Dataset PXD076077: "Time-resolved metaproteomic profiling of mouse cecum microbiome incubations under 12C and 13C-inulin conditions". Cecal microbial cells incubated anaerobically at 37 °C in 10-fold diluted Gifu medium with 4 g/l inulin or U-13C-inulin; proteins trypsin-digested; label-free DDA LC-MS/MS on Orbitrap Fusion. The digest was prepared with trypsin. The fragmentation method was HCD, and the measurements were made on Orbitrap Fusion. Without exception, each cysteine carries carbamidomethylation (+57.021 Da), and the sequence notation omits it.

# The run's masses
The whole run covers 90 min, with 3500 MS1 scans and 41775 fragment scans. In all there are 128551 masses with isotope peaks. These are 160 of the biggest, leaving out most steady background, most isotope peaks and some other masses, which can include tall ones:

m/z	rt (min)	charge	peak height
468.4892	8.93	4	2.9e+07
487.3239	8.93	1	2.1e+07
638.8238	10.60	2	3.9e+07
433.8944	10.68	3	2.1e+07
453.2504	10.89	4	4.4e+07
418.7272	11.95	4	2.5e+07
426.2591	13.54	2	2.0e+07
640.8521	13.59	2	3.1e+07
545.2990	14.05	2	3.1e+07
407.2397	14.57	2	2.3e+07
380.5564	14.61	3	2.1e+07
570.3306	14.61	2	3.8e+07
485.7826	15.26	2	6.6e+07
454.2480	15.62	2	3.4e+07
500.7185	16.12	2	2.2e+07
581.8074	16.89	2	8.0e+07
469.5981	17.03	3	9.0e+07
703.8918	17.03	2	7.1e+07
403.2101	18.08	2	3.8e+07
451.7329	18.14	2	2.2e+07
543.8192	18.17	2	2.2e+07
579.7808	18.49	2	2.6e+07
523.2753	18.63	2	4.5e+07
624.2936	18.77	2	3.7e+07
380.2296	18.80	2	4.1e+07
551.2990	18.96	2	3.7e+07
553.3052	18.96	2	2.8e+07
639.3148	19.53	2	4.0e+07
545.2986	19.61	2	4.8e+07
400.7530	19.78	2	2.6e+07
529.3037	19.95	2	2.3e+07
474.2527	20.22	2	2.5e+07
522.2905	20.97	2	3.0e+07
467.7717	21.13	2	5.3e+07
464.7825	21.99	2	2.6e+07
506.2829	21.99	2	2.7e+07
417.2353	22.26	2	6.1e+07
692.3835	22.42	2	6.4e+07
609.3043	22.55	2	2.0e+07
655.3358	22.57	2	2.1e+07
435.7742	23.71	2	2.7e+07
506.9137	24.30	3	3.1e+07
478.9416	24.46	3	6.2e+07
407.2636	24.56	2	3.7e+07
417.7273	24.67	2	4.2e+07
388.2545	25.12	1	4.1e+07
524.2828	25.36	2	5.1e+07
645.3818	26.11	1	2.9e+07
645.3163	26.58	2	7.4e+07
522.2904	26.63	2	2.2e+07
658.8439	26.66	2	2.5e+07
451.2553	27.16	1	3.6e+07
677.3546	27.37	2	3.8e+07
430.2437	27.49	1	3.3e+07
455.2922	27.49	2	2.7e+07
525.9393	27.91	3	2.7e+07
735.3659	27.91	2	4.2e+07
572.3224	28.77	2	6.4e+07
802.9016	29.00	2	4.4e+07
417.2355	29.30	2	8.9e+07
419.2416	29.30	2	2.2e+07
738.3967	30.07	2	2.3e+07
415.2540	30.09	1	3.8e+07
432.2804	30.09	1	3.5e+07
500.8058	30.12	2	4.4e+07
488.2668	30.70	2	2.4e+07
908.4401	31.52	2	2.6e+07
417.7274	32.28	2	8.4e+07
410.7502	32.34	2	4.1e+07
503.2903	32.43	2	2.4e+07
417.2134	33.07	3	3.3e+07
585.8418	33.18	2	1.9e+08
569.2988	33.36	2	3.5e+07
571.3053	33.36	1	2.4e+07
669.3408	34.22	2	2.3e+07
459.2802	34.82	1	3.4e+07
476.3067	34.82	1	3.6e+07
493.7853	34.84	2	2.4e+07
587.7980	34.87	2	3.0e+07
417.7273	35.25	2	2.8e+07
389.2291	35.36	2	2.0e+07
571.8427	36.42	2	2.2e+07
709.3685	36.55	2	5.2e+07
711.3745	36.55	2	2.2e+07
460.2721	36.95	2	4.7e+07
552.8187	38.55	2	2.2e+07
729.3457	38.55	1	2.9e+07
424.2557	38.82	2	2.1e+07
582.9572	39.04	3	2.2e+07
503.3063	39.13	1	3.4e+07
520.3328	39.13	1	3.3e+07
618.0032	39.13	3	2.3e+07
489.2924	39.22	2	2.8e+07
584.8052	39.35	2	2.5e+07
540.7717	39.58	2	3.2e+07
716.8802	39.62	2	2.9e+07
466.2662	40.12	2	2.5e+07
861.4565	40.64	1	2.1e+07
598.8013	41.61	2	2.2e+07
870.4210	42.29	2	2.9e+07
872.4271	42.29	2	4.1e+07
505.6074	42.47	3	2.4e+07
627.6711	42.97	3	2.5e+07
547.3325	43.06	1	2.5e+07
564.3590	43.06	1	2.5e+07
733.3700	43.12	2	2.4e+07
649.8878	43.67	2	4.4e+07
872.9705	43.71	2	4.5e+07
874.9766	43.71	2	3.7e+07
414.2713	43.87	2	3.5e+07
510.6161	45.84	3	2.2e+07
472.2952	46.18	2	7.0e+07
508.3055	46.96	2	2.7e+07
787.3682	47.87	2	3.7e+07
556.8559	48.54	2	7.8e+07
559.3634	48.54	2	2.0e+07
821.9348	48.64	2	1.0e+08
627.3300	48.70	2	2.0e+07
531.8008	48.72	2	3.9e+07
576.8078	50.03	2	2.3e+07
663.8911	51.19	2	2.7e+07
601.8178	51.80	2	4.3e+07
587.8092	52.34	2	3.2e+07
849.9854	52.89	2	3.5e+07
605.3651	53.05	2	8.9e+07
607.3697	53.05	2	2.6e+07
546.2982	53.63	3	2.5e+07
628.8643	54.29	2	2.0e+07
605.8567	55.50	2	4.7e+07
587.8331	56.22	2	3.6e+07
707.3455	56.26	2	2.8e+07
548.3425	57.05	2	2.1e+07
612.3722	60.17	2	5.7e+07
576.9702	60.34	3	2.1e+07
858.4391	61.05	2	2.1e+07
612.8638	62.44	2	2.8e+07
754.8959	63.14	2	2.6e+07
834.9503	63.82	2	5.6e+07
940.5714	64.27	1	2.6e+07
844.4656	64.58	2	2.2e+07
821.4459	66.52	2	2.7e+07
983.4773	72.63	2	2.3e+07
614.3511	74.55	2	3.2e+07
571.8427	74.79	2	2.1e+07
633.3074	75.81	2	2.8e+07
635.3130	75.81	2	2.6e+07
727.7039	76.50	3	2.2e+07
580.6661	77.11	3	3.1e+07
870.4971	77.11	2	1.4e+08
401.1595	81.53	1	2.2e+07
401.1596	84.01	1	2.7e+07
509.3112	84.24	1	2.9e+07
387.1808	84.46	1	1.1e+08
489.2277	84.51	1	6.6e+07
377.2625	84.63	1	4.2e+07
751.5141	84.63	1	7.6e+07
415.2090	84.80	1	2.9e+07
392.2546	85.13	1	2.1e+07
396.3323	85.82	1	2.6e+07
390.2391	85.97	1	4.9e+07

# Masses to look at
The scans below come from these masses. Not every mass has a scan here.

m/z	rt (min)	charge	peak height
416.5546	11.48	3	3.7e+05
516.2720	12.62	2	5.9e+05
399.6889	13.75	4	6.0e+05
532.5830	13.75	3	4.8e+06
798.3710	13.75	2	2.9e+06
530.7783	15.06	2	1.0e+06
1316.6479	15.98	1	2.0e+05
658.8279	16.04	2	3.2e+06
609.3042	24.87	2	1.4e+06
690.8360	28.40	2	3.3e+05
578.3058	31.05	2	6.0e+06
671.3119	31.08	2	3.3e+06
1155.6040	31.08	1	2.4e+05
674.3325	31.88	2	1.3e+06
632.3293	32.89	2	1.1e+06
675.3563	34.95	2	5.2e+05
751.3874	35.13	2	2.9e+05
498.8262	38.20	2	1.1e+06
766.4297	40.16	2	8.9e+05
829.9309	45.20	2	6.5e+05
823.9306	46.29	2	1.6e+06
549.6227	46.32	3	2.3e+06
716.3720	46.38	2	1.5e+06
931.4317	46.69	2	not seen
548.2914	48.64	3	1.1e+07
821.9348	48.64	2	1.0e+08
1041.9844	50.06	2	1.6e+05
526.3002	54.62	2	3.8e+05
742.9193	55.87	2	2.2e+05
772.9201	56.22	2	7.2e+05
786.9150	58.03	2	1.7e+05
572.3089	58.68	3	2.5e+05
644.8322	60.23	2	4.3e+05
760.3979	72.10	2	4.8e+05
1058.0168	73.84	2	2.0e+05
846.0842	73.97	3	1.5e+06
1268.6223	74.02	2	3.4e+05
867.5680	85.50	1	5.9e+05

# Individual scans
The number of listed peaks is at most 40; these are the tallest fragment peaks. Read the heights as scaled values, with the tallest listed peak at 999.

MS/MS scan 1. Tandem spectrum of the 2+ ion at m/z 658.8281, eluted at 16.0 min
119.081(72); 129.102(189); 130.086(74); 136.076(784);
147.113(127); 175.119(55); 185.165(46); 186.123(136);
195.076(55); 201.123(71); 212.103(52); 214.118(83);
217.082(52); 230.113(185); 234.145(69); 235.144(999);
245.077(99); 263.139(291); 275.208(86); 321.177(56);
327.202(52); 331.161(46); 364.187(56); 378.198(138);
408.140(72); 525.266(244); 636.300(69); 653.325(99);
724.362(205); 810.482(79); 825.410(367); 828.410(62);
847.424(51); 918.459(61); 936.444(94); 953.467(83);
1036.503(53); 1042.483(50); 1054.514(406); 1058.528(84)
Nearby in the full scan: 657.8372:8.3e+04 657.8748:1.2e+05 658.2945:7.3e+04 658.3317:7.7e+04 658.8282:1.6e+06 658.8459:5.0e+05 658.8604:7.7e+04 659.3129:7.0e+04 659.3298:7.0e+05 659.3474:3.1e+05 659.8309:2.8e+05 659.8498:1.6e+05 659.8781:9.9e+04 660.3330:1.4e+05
Putative peptide: YVTQTAQFGSSK, confident
Ions assigned: 147.113 = y1 +K, 234.145 = y2 +S, 321.177 = y3 +S, 378.198 = y4 +G, 525.266 = y5 +F, 653.325 = y6 +Q, 724.362 = y7 +A, 825.410 = y8 +T, 953.467 = y9 +Q, 1054.514 = y10 +T, 263.139 = b2 +YV, 364.187 = b3 +T, 129.102 = y1-H2O, 130.086 = y1-NH3, 636.300 = y6-NH3, 936.444 = y9-NH3, 1036.503 = y10-H2O, 235.144 = a2, 201.123 = internal-VT, 212.103 = internal-TQ-H2O, 230.113 = internal-TQ, 331.161 = internal-TQT, 136.076 = immonium Y

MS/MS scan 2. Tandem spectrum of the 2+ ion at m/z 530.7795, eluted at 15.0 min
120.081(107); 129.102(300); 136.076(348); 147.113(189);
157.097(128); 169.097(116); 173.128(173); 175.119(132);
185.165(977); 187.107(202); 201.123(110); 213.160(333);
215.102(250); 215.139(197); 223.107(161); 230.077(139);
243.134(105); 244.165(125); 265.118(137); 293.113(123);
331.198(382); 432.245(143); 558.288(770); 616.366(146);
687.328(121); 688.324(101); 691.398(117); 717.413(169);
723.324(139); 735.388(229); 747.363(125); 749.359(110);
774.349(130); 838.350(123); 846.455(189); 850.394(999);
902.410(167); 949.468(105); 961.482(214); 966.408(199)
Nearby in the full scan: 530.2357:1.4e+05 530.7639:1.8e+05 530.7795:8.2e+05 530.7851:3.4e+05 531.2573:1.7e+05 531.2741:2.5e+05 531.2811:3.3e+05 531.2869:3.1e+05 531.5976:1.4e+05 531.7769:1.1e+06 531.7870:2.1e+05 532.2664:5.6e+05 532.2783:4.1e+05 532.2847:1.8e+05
Putative peptide: VLTEADTPSK, probable
Ions assigned: 147.113 = y1 +K, 331.198 = y3 +PS, 432.245 = y4 +T, 961.482 = y9, 213.160 = b2 +VL, 129.102 = y1-H2O, 185.165 = a2

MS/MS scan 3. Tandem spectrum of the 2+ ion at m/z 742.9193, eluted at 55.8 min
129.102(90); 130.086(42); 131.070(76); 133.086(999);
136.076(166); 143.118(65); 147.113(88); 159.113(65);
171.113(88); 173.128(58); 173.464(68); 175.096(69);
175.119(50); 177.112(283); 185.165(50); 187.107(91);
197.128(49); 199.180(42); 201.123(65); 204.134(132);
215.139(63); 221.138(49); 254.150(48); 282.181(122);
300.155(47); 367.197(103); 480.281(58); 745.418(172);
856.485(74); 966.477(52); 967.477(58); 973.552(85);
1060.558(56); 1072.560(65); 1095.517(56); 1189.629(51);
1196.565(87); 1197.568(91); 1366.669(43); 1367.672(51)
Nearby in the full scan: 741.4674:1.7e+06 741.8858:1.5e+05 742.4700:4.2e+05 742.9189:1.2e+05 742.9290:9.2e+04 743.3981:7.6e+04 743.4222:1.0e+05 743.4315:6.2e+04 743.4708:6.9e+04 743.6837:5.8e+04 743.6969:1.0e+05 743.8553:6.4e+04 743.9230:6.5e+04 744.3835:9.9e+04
Putative peptide: VSLLNADQEIALAK, possible
Ions assigned: 147.113 = y1 +K, 1072.560 = y10, 187.107 = b2 +VS, 129.102 = y1-H2O, 130.086 = y1-NH3, 201.123 = y2-NH3, 282.181 = b3-H2O, 159.113 = a2

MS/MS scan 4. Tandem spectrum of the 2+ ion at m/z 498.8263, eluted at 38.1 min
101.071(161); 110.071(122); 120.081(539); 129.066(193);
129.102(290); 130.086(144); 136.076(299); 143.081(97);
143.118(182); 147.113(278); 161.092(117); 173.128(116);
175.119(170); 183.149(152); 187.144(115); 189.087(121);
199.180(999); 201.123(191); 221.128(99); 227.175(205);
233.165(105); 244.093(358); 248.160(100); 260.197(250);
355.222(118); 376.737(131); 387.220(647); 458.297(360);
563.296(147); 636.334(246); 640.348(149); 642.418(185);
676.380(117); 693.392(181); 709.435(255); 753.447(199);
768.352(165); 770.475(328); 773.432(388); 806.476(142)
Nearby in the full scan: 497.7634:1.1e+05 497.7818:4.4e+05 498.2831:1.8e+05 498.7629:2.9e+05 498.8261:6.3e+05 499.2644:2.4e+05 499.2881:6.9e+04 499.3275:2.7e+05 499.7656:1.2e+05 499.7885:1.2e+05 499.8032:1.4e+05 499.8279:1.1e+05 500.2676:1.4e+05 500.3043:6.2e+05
Putative peptide: QLALPLITK, unlikely
Ions assigned: 147.113 = y1 +K, 248.160 = y2 +T, 129.102 = y1-H2O, 130.086 = y1-NH3, 101.071 = a1

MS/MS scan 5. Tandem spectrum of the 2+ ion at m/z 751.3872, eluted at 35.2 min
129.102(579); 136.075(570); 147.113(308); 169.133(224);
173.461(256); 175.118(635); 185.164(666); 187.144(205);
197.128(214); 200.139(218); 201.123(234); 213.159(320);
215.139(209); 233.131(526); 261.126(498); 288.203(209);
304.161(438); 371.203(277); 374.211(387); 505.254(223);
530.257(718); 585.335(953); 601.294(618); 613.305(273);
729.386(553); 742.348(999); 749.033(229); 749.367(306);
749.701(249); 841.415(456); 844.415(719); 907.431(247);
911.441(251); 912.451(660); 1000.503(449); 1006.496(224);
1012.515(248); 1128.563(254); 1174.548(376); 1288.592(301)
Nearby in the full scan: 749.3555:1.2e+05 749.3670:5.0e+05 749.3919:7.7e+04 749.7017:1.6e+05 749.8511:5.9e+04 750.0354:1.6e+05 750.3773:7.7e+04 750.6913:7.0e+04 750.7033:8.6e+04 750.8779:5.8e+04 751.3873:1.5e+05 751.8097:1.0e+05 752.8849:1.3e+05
Putative peptide: M(+15.99)LLQTQADPAEIR, confident
Ions assigned: 175.118 = y1 +R, 288.203 = y2 +I, 585.335 = y5 +PAE, 1000.503 = y9, 1128.563 = y10 +Q, 261.126 = b2 +M(+15.99)L, 374.211 = b3 +L, 197.128 = b2-CH4SO, 233.131 = a2

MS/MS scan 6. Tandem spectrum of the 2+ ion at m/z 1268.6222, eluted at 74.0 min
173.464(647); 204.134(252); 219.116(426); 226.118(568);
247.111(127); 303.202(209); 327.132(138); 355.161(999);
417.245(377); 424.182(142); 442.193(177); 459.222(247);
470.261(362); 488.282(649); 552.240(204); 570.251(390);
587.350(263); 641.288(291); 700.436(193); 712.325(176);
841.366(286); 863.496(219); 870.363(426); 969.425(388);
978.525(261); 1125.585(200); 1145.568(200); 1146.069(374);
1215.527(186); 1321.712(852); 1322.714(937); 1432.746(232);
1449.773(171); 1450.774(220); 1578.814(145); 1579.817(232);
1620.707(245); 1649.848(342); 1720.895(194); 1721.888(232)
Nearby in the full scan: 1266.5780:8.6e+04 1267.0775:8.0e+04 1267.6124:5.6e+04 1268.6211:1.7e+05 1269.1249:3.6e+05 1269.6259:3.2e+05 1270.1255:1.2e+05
Putative peptide: MVPQESQSAEQPVFDYLVANVGK, confident
Ions assigned: 204.134 = y2 +GK, 303.202 = y3 +V, 417.245 = y4 +N, 488.282 = y5 +A, 587.350 = y6 +V, 700.436 = y7 +L, 863.496 = y8 +Y, 978.525 = y9 +D, 1125.585 = y10 +F, 1321.712 = y12 +PV, 1449.773 = y13 +Q, 1578.814 = y14 +E, 1649.848 = y15 +A, 1215.527 = b11, 1432.746 = y13-NH3, 870.363 = b8-NH3, 355.161 = internal-PQE, 442.193 = internal-PQES, 459.222 = internal-PVFD, 570.251 = internal-PQESQ, 1322.714 = y12 isotope, 1450.774 = y13 isotope, 1579.817 = y14 isotope

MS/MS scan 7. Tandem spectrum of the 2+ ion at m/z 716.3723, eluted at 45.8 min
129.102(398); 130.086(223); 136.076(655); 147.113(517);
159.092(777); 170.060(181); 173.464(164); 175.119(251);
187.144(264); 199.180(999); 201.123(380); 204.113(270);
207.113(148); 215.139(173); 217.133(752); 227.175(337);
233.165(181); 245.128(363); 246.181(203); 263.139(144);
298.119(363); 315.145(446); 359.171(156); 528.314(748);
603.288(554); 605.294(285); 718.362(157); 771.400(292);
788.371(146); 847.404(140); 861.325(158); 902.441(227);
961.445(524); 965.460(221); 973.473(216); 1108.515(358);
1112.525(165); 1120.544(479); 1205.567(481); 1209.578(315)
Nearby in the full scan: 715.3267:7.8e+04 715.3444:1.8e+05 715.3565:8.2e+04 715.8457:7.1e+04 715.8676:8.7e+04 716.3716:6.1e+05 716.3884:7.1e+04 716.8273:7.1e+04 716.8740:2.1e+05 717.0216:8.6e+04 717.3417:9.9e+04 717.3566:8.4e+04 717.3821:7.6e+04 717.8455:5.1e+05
Putative peptide: IIPFNEDEEVVK, confident
Ions assigned: 147.113 = y1 +K, 246.181 = y2 +V, 718.362 = y6, 847.404 = y7 +E, 961.445 = y8 +N, 1108.515 = y9 +F, 1205.567 = y10 +P, 603.288 = y10++, 227.175 = b2 +II, 129.102 = y1-H2O, 130.086 = y1-NH3, 199.180 = a2, 359.171 = internal-PFN

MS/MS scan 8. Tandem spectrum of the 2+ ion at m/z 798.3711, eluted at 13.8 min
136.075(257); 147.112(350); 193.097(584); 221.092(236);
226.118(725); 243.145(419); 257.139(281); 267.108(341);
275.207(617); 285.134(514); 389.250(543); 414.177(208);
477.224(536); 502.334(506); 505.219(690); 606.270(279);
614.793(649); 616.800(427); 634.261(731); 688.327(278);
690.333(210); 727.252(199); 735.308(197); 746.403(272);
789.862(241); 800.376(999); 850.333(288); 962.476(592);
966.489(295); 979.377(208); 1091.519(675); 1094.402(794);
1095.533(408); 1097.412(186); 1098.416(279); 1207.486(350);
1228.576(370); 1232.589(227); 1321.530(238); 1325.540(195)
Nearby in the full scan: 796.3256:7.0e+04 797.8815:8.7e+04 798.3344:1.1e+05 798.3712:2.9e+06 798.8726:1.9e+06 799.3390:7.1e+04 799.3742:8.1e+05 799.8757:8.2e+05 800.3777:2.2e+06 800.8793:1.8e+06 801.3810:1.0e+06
Putative peptide: GYFHETDEDINKK, confident
Ions assigned: 147.112 = y1 +K, 275.207 = y2 +K, 389.250 = y3 +N, 502.334 = y4 +I, 746.403 = y6 +ED, 962.476 = y8 +TD, 1091.519 = y9 +E, 1228.576 = y10 +H, 614.793 = y10++, 688.327 = y11++ +F, 221.092 = b2 +GY, 505.219 = b4 +FH, 634.261 = b5 +E, 735.308 = b6 +T, 850.333 = b7 +D, 979.377 = b8 +E, 1094.402 = b9 +D, 1207.486 = b10 +I, 1321.530 = b11 +N, 193.097 = a2, 477.224 = a4, 606.270 = a5, 789.862 = parent-NH3++, 243.145 = internal-NK, 257.139 = internal-FH-CO, 267.108 = internal-HE, 285.134 = internal-FH, 414.177 = internal-FHE, 136.075 = immonium Y

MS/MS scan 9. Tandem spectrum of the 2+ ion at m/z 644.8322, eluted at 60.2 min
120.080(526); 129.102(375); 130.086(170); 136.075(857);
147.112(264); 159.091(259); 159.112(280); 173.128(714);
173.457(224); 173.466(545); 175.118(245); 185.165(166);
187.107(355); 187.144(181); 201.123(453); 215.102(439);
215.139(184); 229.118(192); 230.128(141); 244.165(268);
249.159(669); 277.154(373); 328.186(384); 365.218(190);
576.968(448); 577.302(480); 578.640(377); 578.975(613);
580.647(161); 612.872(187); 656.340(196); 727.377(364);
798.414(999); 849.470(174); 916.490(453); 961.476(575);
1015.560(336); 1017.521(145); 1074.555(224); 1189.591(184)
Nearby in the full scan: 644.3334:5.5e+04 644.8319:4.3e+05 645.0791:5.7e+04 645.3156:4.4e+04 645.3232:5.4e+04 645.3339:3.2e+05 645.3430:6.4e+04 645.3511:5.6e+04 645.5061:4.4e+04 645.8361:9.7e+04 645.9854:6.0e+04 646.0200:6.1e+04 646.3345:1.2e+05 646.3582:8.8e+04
Putative peptide: VDLYAAYQAFK, confident
Ions assigned: 147.112 = y1 +K, 365.218 = y3 +AF, 656.340 = y5 +YQ, 727.377 = y6 +A, 798.414 = y7 +A, 961.476 = y8 +Y, 1074.555 = y9 +L, 1189.591 = y10 +D, 215.102 = b2 +VD, 328.186 = b3 +L, 129.102 = y1-H2O, 130.086 = y1-NH3, 277.154 = y2-NH3, 187.107 = a2, 201.123 = internal-DL-CO, 229.118 = internal-DL, 120.080 = immonium F, 136.075 = immonium Y

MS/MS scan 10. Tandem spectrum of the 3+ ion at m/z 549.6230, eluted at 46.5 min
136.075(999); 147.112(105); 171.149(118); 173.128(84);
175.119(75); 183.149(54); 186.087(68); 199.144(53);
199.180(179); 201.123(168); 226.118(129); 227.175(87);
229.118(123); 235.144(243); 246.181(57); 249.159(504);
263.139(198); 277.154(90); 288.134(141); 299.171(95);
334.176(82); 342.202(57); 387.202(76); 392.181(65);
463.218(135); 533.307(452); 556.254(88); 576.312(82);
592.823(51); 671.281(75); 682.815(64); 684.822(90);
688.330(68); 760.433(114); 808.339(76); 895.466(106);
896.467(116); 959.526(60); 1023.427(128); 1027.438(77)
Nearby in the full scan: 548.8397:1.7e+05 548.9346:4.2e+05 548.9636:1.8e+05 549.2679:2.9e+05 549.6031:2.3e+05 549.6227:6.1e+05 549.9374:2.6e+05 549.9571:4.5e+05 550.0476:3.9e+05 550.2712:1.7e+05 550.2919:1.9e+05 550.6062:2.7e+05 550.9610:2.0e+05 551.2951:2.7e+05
Putative peptide: VYAEPQAQNIPW(+3.99)VK, probable
Ions assigned: 147.112 = y1 +K, 246.181 = y2 +V, 533.307 = y4 +PW(+3.99), 760.433 = y6 +NI, 959.526 = y8 +AQ, 592.823 = y10++ +PQ, 263.139 = b2 +VY, 334.176 = b3 +A, 463.218 = b4 +E, 688.330 = b6 +PQ, 235.144 = a2, 226.118 = internal-PQ, 288.134 = internal-PW(+3.99), 387.202 = internal-PW(+3.99)V, 136.075 = immonium Y

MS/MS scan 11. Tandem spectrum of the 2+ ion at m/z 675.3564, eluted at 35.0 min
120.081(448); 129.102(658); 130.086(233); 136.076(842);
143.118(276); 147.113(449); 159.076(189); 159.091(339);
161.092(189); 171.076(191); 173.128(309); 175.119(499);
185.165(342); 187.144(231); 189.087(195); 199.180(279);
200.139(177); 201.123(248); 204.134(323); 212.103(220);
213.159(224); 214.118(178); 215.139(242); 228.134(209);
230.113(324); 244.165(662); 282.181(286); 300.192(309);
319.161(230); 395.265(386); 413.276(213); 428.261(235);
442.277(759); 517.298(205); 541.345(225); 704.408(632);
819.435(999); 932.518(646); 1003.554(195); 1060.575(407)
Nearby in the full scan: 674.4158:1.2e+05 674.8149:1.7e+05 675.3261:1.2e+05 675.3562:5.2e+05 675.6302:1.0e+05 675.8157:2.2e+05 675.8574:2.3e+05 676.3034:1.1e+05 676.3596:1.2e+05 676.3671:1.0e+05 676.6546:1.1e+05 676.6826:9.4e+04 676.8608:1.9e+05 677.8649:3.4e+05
Putative peptide: TSTGAIDYVPVAR, confident
Ions assigned: 175.119 = y1 +R, 442.277 = y4 +PVA, 541.345 = y5 +V, 704.408 = y6 +Y, 819.435 = y7 +D, 932.518 = y8 +I, 1003.554 = y9 +A, 1060.575 = y10 +G, 189.087 = b2 +TS, 171.076 = b2-H2O, 161.092 = a2, 159.076 = internal-TG, 212.103 = internal-TGA-H2O, 230.113 = internal-TGA, 136.076 = immonium Y

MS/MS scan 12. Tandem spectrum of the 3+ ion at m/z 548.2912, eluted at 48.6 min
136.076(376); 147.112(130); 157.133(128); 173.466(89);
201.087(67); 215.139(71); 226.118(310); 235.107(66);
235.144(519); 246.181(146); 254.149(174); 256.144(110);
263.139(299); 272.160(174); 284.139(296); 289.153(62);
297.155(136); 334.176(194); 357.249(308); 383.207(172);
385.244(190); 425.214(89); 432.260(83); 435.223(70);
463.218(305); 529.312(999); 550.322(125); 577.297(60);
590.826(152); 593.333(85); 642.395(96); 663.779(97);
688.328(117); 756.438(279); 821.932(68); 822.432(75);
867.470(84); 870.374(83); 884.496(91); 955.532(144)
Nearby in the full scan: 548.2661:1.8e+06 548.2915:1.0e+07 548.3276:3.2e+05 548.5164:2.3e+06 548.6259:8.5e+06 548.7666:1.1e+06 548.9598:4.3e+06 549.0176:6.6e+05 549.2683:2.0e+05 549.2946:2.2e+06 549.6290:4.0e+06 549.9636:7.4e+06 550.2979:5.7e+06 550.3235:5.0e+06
Compared with scan 10, the neutral mass is about 4.00 Da lighter. The peaks in common include that scan's b2, b3, b4, b6, y1 and y2. Moved by the same mass, divided by the ion's charge: scan 10's y4 to 529.312, y6 to 756.438, y8 to 955.532, y10++ to 590.826.
Putative peptide: VYAEPQAQNIPWVK, confident
Ions assigned: 147.112 = y1 +K, 246.181 = y2 +V, 432.260 = y3 +W, 529.312 = y4 +P, 642.395 = y5 +I, 756.438 = y6 +N, 884.496 = y7 +Q, 955.532 = y8 +A, 590.826 = y10++ +PQ, 263.139 = b2 +VY, 334.176 = b3 +A, 463.218 = b4 +E, 688.328 = b6 +PQ, 867.470 = y7-NH3, 235.144 = a2, 435.223 = a4, 821.932 = parent++, 201.087 = internal-AE, 226.118 = internal-PQ, 235.107 = internal-YA, 256.144 = internal-PW-CO, 284.139 = internal-PW, 297.155 = internal-PQA, 383.207 = internal-PWV, 425.214 = internal-PQAQ, 136.076 = immonium Y, 822.432 = parent++ isotope

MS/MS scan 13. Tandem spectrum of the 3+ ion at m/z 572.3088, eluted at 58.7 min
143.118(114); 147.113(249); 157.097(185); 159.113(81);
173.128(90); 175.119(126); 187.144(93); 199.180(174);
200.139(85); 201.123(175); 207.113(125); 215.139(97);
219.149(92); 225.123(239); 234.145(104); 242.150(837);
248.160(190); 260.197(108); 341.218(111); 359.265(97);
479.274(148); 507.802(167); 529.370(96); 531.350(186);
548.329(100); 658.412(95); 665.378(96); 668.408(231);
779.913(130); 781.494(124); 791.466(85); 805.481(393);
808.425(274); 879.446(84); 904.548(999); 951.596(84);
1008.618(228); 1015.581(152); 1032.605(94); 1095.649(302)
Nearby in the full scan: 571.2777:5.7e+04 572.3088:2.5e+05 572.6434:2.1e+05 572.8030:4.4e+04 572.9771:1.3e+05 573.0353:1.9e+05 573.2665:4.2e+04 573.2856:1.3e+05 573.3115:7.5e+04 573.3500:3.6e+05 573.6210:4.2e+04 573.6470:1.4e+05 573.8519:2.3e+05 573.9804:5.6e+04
Putative peptide: VGGGDSFSGGLIHGLLTK, confident
Ions assigned: 147.113 = y1 +K, 248.160 = y2 +T, 531.350 = y5 +GLL, 668.408 = y6 +H, 781.494 = y7 +I, 951.596 = y9 +GL, 1008.618 = y10 +G, 1095.649 = y11 +S, 548.329 = y11++, 665.378 = y13++ +SF, 779.913 = y16++ +GGD, 808.425 = y17++ +G, 157.097 = b2 +VG, 341.218 = internal-GGLI

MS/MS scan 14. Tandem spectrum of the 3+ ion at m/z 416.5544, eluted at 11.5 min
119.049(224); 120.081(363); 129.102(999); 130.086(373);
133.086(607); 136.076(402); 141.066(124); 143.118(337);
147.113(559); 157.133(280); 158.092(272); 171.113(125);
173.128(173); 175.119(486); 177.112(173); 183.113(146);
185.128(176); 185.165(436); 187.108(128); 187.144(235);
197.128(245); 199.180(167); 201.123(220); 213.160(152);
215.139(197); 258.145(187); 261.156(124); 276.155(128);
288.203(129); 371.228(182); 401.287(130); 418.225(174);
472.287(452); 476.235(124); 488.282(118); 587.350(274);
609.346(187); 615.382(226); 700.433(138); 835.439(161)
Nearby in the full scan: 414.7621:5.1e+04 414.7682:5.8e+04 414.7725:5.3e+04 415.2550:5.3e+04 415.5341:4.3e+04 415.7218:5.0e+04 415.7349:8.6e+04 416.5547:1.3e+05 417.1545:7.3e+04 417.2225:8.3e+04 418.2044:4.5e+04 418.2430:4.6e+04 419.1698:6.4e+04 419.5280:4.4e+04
Putative peptide: NALNPEHPVTR, probable
Ions assigned: 175.119 = y1 +R, 472.287 = y4 +PVT, 609.346 = y5 +H, 835.439 = y7 +PE, 418.225 = y7++, 158.092 = a2

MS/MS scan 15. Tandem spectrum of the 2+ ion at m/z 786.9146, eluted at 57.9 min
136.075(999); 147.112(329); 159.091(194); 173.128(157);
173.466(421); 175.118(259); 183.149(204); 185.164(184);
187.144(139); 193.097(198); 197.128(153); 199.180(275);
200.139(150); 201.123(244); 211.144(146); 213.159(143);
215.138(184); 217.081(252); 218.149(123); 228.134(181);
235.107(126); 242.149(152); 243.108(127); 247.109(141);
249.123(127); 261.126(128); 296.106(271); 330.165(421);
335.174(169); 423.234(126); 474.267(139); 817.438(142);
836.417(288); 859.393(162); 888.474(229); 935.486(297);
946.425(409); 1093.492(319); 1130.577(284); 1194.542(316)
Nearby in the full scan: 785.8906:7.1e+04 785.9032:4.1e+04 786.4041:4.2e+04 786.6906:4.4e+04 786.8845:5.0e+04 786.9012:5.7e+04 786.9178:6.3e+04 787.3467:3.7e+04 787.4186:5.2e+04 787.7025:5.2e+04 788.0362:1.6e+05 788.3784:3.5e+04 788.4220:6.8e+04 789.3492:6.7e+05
Putative peptide: TDLINQATEIANAAK, probable or TDLINQATEAANIAK, unlikely
More than one sequence is compatible with the scan.
Ions assigned (first sequence): 147.112 = y1 +K, 218.149 = y2 +A, 474.267 = y5 +ANA, 817.438 = y8 +TEI, 888.474 = y9 +A, 1130.577 = y11 +NQ, 217.081 = b2 +TD, 330.165 = b3 +L, 200.139 = y2-H2O, 201.123 = y2-NH3

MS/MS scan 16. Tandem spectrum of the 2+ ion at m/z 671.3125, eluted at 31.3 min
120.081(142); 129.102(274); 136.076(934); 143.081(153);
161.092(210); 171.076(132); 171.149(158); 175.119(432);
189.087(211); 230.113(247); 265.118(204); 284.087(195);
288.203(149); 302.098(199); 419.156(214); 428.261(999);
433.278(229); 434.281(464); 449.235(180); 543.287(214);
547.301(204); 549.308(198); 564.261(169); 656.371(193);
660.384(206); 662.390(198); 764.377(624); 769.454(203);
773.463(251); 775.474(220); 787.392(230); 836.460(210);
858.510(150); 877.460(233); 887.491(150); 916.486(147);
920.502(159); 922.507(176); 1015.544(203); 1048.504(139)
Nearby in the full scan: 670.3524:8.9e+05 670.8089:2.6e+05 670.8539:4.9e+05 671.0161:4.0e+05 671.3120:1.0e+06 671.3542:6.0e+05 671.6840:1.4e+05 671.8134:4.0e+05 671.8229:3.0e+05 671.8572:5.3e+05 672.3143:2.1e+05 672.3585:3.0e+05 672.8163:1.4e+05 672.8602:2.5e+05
Putative peptide: EGDYISLDGSTGK, possible or EGDYLSLDGSTGK, unlikely
Mass alone cannot separate the I and L versions.
Ions assigned (first sequence): 449.235 = y5, 564.261 = y6 +D, 764.377 = y8 +SL, 877.460 = y9 +I, 302.098 = b3 +EGD, 129.102 = y1-H2O, 284.087 = b3-H2O, 136.076 = immonium Y

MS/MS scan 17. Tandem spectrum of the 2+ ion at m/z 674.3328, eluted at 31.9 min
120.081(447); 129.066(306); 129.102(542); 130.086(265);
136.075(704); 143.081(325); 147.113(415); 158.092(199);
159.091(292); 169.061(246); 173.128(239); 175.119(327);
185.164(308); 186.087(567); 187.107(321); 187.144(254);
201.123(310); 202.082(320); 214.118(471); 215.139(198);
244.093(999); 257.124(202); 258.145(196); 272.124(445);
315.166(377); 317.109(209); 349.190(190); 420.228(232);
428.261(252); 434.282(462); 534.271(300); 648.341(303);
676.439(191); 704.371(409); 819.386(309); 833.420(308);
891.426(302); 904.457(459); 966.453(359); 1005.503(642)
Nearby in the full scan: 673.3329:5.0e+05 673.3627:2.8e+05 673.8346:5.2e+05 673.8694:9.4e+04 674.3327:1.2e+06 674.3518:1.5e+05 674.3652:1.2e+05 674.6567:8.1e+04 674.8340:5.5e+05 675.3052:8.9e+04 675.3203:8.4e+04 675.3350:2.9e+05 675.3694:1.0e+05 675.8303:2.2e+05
Putative peptide: GAN(+0.98)VTAEGINAAMK, confident
Ions assigned: 147.113 = y1 +K, 349.190 = y3 +AM, 420.228 = y4 +A, 534.271 = y5 +N, 704.371 = y7 +GI, 833.420 = y8 +E, 904.457 = y9 +A, 1005.503 = y10 +T, 129.066 = b2 +GA, 244.093 = b3 +N(+0.98), 129.102 = y1-H2O, 130.086 = y1-NH3, 257.124 = internal-NAA

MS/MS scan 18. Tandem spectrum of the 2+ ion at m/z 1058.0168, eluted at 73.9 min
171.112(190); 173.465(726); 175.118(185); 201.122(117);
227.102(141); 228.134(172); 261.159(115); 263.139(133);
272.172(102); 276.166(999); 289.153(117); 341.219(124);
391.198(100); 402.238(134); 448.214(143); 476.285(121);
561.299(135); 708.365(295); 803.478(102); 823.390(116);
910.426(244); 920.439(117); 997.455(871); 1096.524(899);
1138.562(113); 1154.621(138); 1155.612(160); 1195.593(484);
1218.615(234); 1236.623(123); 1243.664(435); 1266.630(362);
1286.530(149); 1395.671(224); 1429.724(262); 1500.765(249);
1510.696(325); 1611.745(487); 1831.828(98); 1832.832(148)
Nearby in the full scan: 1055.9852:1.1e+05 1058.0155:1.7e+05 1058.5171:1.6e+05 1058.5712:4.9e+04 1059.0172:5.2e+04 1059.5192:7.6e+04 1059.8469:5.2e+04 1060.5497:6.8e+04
Putative peptide: GILGYTDEAVVSSDFLGDTR, confident
Ions assigned: 175.118 = y1 +R, 276.166 = y2 +T, 448.214 = y4 +GD, 561.299 = y5 +L, 708.365 = y6 +F, 823.390 = y7 +D, 910.426 = y8 +S, 997.455 = y9 +S, 1096.524 = y10 +V, 1195.593 = y11 +V, 1266.630 = y12 +A, 1395.671 = y13 +E, 1510.696 = y14 +D, 1611.745 = y15 +T, 1831.828 = y17 +GY, 171.112 = b2 +GI, 341.219 = b4 +LG, 920.439 = b9, 261.159 = internal-FL, 1832.832 = y17 isotope

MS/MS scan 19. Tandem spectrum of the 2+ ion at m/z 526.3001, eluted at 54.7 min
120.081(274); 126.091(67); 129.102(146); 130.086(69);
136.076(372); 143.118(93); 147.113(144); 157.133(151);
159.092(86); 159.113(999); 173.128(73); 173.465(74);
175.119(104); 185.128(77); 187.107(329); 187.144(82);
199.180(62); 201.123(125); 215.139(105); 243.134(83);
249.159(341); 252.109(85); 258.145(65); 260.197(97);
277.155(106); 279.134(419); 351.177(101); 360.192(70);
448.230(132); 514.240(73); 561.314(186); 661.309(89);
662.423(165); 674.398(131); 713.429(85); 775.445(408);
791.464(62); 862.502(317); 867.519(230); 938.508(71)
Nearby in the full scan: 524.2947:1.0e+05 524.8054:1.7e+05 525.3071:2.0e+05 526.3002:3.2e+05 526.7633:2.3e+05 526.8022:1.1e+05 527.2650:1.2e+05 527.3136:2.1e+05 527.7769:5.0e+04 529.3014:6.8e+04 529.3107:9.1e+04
Putative peptide: LYTLIWSR, confident
Ions assigned: 175.119 = y1 +R, 448.230 = y3 +WS, 561.314 = y4 +I, 674.398 = y5 +L, 775.445 = y6 +T, 938.508 = y7 +Y, 277.155 = b2 +LY, 360.192 = b3-H2O, 249.159 = a2, 136.076 = immonium Y, 159.092 = immonium W
Likely also present: SVAEAFAILK (2+), giving 147.113 = y1, 187.107 = b2, 258.145 = b3, 260.197 = y2, 662.423 = y6, 791.464 = y7, 862.502 = y8

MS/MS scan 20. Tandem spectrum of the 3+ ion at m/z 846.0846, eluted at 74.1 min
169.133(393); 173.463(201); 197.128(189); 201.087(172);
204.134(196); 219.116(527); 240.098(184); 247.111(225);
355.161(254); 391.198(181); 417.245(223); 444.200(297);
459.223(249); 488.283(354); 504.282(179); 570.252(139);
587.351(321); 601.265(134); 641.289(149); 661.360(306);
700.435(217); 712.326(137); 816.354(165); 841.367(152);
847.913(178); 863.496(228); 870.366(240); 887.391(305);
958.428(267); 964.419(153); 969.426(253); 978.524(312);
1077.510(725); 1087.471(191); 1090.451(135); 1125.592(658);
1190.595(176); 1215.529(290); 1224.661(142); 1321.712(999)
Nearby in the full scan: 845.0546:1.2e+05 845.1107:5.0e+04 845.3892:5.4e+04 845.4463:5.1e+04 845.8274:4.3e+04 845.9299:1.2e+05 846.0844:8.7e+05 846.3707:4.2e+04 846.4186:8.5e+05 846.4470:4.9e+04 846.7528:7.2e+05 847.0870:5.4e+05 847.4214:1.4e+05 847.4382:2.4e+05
Same neutral mass as scan 6, at another charge and at about the same time. The peaks in common include that scan's y4, y5, y6, y7, y8, y9, y10 and y12.
Putative peptide: MVPQESQSAEQPVFDYLVANVGK, confident
Ions assigned: 204.134 = y2 +GK, 417.245 = y4 +NV, 488.283 = y5 +A, 587.351 = y6 +V, 700.435 = y7 +L, 863.496 = y8 +Y, 978.524 = y9 +D, 1125.592 = y10 +F, 1224.661 = y11 +V, 1321.712 = y12 +P, 661.360 = y12++, 887.391 = b8, 958.428 = b9 +A, 1087.471 = b10 +E, 1215.529 = b11 +Q, 870.366 = b8-NH3, 169.133 = internal-VP-CO, 197.128 = internal-VP, 201.087 = internal-AE, 355.161 = internal-PQE, 459.223 = internal-PVFD, 570.252 = internal-PQESQ

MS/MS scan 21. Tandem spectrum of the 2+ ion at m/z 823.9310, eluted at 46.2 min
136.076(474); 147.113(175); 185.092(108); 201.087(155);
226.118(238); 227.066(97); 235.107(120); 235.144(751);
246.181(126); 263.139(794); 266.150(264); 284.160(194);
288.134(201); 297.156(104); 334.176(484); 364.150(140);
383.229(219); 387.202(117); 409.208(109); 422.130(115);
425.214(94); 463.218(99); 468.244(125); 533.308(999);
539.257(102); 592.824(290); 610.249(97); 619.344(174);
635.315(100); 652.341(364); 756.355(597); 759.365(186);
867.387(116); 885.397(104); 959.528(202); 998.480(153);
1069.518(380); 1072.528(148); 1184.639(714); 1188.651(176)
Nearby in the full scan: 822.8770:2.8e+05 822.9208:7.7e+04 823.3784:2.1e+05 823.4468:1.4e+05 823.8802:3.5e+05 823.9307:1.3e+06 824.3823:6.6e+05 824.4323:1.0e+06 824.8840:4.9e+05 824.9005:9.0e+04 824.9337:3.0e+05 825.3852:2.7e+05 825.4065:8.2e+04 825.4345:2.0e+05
The same neutral mass as scan 10, at another charge and at about the same time. Recurring here: that scan's b2, b3, b4, y1, y2, y4, y8 and y10++.
Putative peptide: VYAEPQAQNIPW(+3.99)VK, probable
Ions assigned: 147.113 = y1 +K, 246.181 = y2 +V, 533.308 = y4 +PW(+3.99), 959.528 = y8, 1184.639 = y10 +PQ, 592.824 = y10++, 263.139 = b2 +VY, 334.176 = b3 +A, 463.218 = b4 +E, 759.365 = b7 +PQA, 235.144 = a2, 201.087 = internal-AE, 226.118 = internal-PQ, 235.107 = internal-YA, 288.134 = internal-PW(+3.99), 297.156 = internal-PQA, 364.150 = internal-YAE, 387.202 = internal-PW(+3.99)V, 425.214 = internal-PQAQ, 539.257 = internal-PQAQN, 652.341 = internal-PQAQNI, 136.076 = immonium Y

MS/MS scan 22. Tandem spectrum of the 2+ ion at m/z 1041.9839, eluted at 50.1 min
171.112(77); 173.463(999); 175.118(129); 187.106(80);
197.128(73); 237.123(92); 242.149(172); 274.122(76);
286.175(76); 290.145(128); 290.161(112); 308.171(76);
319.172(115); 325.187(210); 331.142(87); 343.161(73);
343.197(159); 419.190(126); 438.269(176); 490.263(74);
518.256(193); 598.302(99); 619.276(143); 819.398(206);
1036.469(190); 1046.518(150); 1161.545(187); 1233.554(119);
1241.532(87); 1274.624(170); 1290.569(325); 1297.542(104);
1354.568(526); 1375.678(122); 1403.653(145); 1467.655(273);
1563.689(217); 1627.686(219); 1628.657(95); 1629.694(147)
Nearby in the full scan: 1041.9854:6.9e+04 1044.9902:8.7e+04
Putative peptide: GLATLCIGGGM(+15.99)GCSTIVERD, confident
Ions assigned: 290.145 = y2 +RD, 419.190 = y3 +E, 518.256 = y4 +V, 1036.469 = y9, 1297.542 = y12 +GGM(+15.99), 1354.568 = y13 +G, 1467.655 = y14 +I, 1627.686 = y15 +C, 171.112 = b2 +GL, 242.149 = b3 +A, 343.197 = b4 +T, 1233.554 = y12-CH4SO, 1290.569 = y13-CH4SO, 1403.653 = y14-CH4SO, 1563.689 = y15-CH4SO, 325.187 = b4-H2O, 438.269 = b5-H2O, 598.302 = b6-H2O, 286.175 = internal-LAT, 331.142 = internal-CIG

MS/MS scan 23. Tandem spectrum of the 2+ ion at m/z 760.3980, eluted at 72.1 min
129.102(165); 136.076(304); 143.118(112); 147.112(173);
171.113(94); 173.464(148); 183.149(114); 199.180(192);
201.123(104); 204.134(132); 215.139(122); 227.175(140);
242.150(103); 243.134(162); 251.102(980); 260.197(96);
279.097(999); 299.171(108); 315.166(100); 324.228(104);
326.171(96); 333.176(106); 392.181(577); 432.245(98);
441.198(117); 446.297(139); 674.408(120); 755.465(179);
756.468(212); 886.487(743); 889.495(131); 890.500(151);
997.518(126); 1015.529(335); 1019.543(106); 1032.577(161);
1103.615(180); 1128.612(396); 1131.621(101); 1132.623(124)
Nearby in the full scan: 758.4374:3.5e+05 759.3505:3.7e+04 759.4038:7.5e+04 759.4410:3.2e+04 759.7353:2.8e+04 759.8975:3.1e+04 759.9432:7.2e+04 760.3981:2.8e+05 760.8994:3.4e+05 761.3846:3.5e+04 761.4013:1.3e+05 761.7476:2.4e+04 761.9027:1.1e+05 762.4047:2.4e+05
Putative peptide: DYIIEPDIDSVLK, confident
Ions assigned: 147.112 = y1 +K, 260.197 = y2 +L, 446.297 = y4 +SV, 674.408 = y6 +ID, 886.487 = y8 +PD, 1015.529 = y9 +E, 1128.612 = y10 +I, 279.097 = b2 +DY, 392.181 = b3 +I, 129.102 = y1-H2O, 997.518 = y9-H2O, 251.102 = a2, 199.180 = internal-II-CO, 215.139 = internal-IE-CO, 227.175 = internal-II, 243.134 = internal-IE, 326.171 = internal-PDI, 441.198 = internal-PDID, 136.076 = immonium Y

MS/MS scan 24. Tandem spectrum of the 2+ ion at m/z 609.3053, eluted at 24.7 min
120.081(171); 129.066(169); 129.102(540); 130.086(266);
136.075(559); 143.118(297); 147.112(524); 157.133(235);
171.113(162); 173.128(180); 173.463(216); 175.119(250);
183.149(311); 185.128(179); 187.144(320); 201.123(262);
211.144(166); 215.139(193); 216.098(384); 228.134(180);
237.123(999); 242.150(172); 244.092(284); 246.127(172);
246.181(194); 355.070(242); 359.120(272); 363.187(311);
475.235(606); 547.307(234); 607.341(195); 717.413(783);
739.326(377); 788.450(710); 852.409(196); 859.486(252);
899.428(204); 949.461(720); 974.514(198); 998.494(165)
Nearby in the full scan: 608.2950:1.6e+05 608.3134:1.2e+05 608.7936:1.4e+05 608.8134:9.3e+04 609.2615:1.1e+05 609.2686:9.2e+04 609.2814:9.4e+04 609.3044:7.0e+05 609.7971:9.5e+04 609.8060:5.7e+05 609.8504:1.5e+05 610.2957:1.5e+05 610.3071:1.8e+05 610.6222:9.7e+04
Putative peptide: AGDDAAGLALSEK, possible or AGDDAAGLAISEK, possible
Mass alone cannot separate the I and L versions.
Ions assigned (first sequence): 147.112 = y1 +K, 363.187 = y3 +SE, 547.307 = y5 +AL, 717.413 = y7 +GL, 788.450 = y8 +A, 859.486 = y9 +A, 974.514 = y10 +D, 129.066 = b2 +AG, 244.092 = b3 +D, 359.120 = b4 +D, 129.102 = y1-H2O, 130.086 = y1-NH3, 216.098 = a3, 242.150 = internal-AGL

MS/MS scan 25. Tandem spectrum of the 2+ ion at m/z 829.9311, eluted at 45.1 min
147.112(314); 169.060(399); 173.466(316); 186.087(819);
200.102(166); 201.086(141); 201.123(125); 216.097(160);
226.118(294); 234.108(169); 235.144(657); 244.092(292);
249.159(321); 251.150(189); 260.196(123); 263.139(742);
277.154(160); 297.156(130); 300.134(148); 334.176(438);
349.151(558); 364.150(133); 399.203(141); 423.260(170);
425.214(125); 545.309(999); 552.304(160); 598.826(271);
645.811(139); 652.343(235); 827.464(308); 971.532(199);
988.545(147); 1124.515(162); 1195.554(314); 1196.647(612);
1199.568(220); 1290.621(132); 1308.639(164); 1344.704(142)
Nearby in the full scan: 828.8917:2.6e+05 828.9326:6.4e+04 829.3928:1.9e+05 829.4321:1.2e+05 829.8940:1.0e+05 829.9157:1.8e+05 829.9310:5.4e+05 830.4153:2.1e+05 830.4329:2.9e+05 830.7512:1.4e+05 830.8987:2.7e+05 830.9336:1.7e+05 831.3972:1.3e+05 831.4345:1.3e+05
Putative peptide: VYAEPQAQNIP(+15.99)WVK, unlikely or VYAEPQAQNIPW(+15.99)VK, unlikely
Localization is not certain.
Ions assigned (first sequence): 147.112 = y1 +K, 545.309 = y4 +P(+15.99)WV, 971.532 = y8, 1196.647 = y10 +PQ, 598.826 = y10++, 263.139 = b2 +VY, 334.176 = b3 +A, 235.144 = a2, 297.156 = internal-PQA, 364.150 = internal-YAE, 399.203 = internal-P(+15.99)WV, 425.214 = internal-PQAQ, 652.343 = internal-PQAQNI

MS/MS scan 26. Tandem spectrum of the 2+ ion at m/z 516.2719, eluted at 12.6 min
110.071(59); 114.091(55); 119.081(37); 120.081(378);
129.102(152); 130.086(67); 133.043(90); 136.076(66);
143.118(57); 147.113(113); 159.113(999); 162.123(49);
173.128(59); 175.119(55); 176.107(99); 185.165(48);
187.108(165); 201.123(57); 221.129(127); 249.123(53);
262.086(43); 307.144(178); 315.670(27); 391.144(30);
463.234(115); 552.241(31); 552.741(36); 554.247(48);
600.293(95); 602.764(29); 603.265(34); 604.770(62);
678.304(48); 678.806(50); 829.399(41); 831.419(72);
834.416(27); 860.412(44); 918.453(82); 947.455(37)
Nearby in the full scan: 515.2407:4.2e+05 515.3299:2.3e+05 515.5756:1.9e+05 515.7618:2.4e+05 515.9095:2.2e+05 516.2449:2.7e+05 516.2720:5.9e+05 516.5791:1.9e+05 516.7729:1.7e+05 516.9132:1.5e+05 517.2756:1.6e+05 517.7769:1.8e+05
Putative peptide: LSDEQLQAK, probable
Ions assigned: 147.113 = y1 +K, 831.419 = y7, 918.453 = y8 +S, 201.123 = b2 +LS, 129.102 = y1-H2O, 130.086 = y1-NH3, 173.128 = a2

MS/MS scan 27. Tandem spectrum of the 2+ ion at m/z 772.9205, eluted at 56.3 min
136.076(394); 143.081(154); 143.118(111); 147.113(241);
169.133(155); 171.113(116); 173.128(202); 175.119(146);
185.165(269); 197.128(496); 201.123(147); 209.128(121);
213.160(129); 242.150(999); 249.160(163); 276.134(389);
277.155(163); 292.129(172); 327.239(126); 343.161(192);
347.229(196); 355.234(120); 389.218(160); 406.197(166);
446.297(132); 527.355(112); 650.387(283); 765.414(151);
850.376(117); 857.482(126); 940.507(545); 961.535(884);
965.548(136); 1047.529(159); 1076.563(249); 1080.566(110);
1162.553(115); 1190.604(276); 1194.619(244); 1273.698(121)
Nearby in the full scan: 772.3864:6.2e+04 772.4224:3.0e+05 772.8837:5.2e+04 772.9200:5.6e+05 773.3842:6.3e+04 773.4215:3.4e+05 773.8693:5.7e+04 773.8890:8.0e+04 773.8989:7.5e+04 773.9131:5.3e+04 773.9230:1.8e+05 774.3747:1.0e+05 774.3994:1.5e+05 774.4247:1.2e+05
Putative peptide: AAVINDPVDGFVTVK, confident
Ions assigned: 147.113 = y1 +K, 347.229 = y3 +TV, 446.297 = y4 +V, 650.387 = y6 +GF, 765.414 = y7 +D, 961.535 = y9 +PV, 1076.563 = y10 +D, 1190.604 = y11 +N, 143.081 = b2 +AA, 242.150 = b3 +V, 355.234 = b4 +I, 327.239 = a4, 343.161 = internal-IND

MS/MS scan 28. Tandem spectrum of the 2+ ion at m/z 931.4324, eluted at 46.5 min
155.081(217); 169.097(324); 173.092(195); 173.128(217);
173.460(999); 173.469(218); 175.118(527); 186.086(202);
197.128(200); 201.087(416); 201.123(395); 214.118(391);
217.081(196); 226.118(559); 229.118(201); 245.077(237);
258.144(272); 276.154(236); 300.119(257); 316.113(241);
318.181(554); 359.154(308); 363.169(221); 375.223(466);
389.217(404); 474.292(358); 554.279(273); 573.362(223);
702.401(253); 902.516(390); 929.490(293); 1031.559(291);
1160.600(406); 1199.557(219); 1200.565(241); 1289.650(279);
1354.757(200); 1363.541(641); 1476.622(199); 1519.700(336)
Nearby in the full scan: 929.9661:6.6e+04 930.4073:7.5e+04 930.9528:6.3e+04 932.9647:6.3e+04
Putative peptide: AAAEDDEEESIEVVVEK, confident
Ions assigned: 276.154 = y2 +EK, 375.223 = y3 +V, 474.292 = y4 +V, 573.362 = y5 +V, 702.401 = y6 +E, 902.516 = y8 +SI, 1031.559 = y9 +E, 1160.600 = y10 +E, 1289.650 = y11 +E, 1519.700 = y13 +DD, 214.118 = b3 +AAA, 258.144 = y2-H2O, 316.113 = internal-AED

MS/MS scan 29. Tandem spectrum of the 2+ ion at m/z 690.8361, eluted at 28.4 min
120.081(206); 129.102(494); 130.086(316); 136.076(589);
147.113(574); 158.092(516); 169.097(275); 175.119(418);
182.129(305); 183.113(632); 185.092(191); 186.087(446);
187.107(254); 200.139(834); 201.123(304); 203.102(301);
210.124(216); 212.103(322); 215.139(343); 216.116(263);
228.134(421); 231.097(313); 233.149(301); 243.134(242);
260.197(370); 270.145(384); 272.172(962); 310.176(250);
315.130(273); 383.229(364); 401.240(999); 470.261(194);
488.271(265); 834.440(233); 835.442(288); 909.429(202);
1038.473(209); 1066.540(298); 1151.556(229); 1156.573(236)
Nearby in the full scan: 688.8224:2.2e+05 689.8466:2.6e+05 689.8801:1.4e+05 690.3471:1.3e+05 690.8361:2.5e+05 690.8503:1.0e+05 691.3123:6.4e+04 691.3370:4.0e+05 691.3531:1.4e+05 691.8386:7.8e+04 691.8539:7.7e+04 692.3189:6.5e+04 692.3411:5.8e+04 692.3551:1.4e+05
Putative peptide: NAETDEVNVVYK, probable
Ions assigned: 147.113 = y1 +K, 310.176 = y2 +Y, 1066.540 = y9, 186.087 = b2 +NA, 315.130 = b3 +E, 129.102 = y1-H2O, 130.086 = y1-NH3, 158.092 = a2, 136.076 = immonium Y
Likely also present: QVLENNEYELK (2+), giving 228.134 = b2, 260.197 = y2, 470.261 = b4, 909.429 = y7, 1038.473 = y8, 1151.556 = y9

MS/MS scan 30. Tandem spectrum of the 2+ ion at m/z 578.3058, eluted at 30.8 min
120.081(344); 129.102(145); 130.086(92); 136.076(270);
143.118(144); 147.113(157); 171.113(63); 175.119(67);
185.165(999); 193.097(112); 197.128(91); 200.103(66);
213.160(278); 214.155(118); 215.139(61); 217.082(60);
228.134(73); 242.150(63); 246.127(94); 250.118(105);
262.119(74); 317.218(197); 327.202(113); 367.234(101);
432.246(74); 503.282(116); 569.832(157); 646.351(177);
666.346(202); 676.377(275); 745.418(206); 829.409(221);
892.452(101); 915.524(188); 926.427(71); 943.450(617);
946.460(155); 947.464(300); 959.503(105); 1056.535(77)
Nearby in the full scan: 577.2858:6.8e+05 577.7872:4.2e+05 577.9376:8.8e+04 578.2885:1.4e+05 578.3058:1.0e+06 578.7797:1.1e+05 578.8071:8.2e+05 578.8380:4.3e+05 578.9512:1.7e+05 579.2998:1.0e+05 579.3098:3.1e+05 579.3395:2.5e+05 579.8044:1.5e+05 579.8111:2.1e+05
Putative peptide: VINYYADGIK, confident
Ions assigned: 147.113 = y1 +K, 317.218 = y3 +GI, 432.246 = y4 +D, 503.282 = y5 +A, 666.346 = y6 +Y, 829.409 = y7 +Y, 943.450 = y8 +N, 1056.535 = y9 +I, 213.160 = b2 +VI, 327.202 = b3 +N, 129.102 = y1-H2O, 130.086 = y1-NH3, 926.427 = y8-NH3, 185.165 = a2, 143.118 = internal-GI-CO, 171.113 = internal-GI, 228.134 = internal-IN, 136.076 = immonium Y

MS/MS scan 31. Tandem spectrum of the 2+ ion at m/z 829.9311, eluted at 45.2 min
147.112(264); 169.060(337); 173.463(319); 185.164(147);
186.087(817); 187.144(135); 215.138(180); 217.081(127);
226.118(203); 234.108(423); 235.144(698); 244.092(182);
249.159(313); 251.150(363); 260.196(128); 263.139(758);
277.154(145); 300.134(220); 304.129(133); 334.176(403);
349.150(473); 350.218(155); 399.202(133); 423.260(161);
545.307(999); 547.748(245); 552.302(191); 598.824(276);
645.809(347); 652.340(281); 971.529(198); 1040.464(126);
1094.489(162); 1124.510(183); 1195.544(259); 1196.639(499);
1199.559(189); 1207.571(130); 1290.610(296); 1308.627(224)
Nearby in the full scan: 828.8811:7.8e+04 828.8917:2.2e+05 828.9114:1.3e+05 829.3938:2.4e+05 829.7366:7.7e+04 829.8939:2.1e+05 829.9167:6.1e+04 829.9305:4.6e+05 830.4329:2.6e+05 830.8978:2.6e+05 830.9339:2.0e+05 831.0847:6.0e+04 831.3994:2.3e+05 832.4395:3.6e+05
Putative peptide: VYAEPQAQNIP(+15.99)WVK, unlikely or VYAEPQAQNIPW(+15.99)VK, unlikely
Localization is not certain.
Ions assigned (first sequence): 147.112 = y1 +K, 545.307 = y4 +P(+15.99)WV, 971.529 = y8, 1196.639 = y10 +PQ, 598.824 = y10++, 263.139 = b2 +VY, 334.176 = b3 +A, 235.144 = a2, 399.202 = internal-P(+15.99)WV, 652.340 = internal-PQAQNI

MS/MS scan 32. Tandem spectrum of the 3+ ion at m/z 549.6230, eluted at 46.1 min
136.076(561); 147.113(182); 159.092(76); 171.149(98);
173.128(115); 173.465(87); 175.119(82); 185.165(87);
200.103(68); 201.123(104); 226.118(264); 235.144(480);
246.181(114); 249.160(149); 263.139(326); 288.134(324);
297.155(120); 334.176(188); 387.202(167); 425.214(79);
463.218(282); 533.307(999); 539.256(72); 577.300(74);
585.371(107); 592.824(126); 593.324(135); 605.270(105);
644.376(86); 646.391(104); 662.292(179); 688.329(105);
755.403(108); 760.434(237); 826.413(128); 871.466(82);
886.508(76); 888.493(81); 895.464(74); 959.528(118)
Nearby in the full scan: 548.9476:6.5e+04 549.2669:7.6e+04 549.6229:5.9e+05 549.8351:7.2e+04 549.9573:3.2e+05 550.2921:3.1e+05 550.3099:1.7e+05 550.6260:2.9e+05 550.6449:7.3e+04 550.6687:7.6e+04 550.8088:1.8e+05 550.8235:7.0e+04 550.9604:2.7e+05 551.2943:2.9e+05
The same precursor as scan 10 and at about the same time. Recurring here: that scan's b4, b6, y1, y2, y4, y6, y8 and y10++.
Putative peptide: VYAEPQAQNIPW(+3.99)VK, probable
Ions assigned: 147.113 = y1 +K, 246.181 = y2 +V, 533.307 = y4 +PW(+3.99), 646.391 = y5 +I, 760.434 = y6 +N, 888.493 = y7 +Q, 959.528 = y8 +A, 592.824 = y10++ +PQ, 263.139 = b2 +VY, 334.176 = b3 +A, 463.218 = b4 +E, 688.329 = b6 +PQ, 871.466 = y7-NH3, 235.144 = a2, 200.103 = internal-QA, 226.118 = internal-PQ, 288.134 = internal-PW(+3.99), 297.155 = internal-PQA, 387.202 = internal-PW(+3.99)V, 425.214 = internal-PQAQ, 539.256 = internal-PQAQN, 136.076 = immonium Y, 159.092 = immonium W, 593.324 = y10++ isotope

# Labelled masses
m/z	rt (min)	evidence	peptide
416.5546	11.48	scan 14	NALNPEHPVTR
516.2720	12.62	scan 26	LSDEQLQAK
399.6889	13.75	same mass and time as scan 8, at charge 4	GYFHETDEDINKK
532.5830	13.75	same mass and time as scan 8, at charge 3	GYFHETDEDINKK
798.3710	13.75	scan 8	GYFHETDEDINKK
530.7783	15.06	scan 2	VLTEADTPSK
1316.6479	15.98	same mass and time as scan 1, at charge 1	YVTQTAQFGSSK
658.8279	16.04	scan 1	YVTQTAQFGSSK
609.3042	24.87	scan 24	AGDDAAGLALSEK (I or L uncertain)
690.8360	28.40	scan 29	NAETDEVNVVYK
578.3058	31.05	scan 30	VINYYADGIK
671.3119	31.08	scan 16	EGDYISLDGSTGK (I or L uncertain)
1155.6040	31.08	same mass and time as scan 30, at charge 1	VINYYADGIK
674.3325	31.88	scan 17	GAN(+0.98)VTAEGINAAMK
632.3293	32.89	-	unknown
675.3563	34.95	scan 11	TSTGAIDYVPVAR
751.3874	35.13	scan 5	M(+15.99)LLQTQADPAEIR
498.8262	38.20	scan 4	QLALPLITK (only a guess)
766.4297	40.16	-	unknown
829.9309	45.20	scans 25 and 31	VYAEPQAQNIP(+15.99)WVK (only a guess)
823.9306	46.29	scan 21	VYAEPQAQNIPW(+3.99)VK
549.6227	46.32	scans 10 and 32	VYAEPQAQNIPW(+3.99)VK
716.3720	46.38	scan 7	IIPFNEDEEVVK
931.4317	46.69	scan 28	AAAEDDEEESIEVVVEK
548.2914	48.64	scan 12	VYAEPQAQNIPWVK
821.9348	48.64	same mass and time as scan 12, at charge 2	VYAEPQAQNIPWVK
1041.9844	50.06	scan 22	GLATLCIGGGM(+15.99)GCSTIVERD
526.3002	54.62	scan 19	LYTLIWSR
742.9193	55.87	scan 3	VSLLNADQEIALAK (uncertain)
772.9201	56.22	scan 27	AAVINDPVDGFVTVK
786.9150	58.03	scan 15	TDLINQATEIANAAK
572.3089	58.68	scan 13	VGGGDSFSGGLIHGLLTK
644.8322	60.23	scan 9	VDLYAAYQAFK
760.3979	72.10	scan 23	DYIIEPDIDSVLK
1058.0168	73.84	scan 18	GILGYTDEAVVSSDFLGDTR
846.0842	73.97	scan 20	MVPQESQSAEQPVFDYLVANVGK
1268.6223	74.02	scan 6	MVPQESQSAEQPVFDYLVANVGK
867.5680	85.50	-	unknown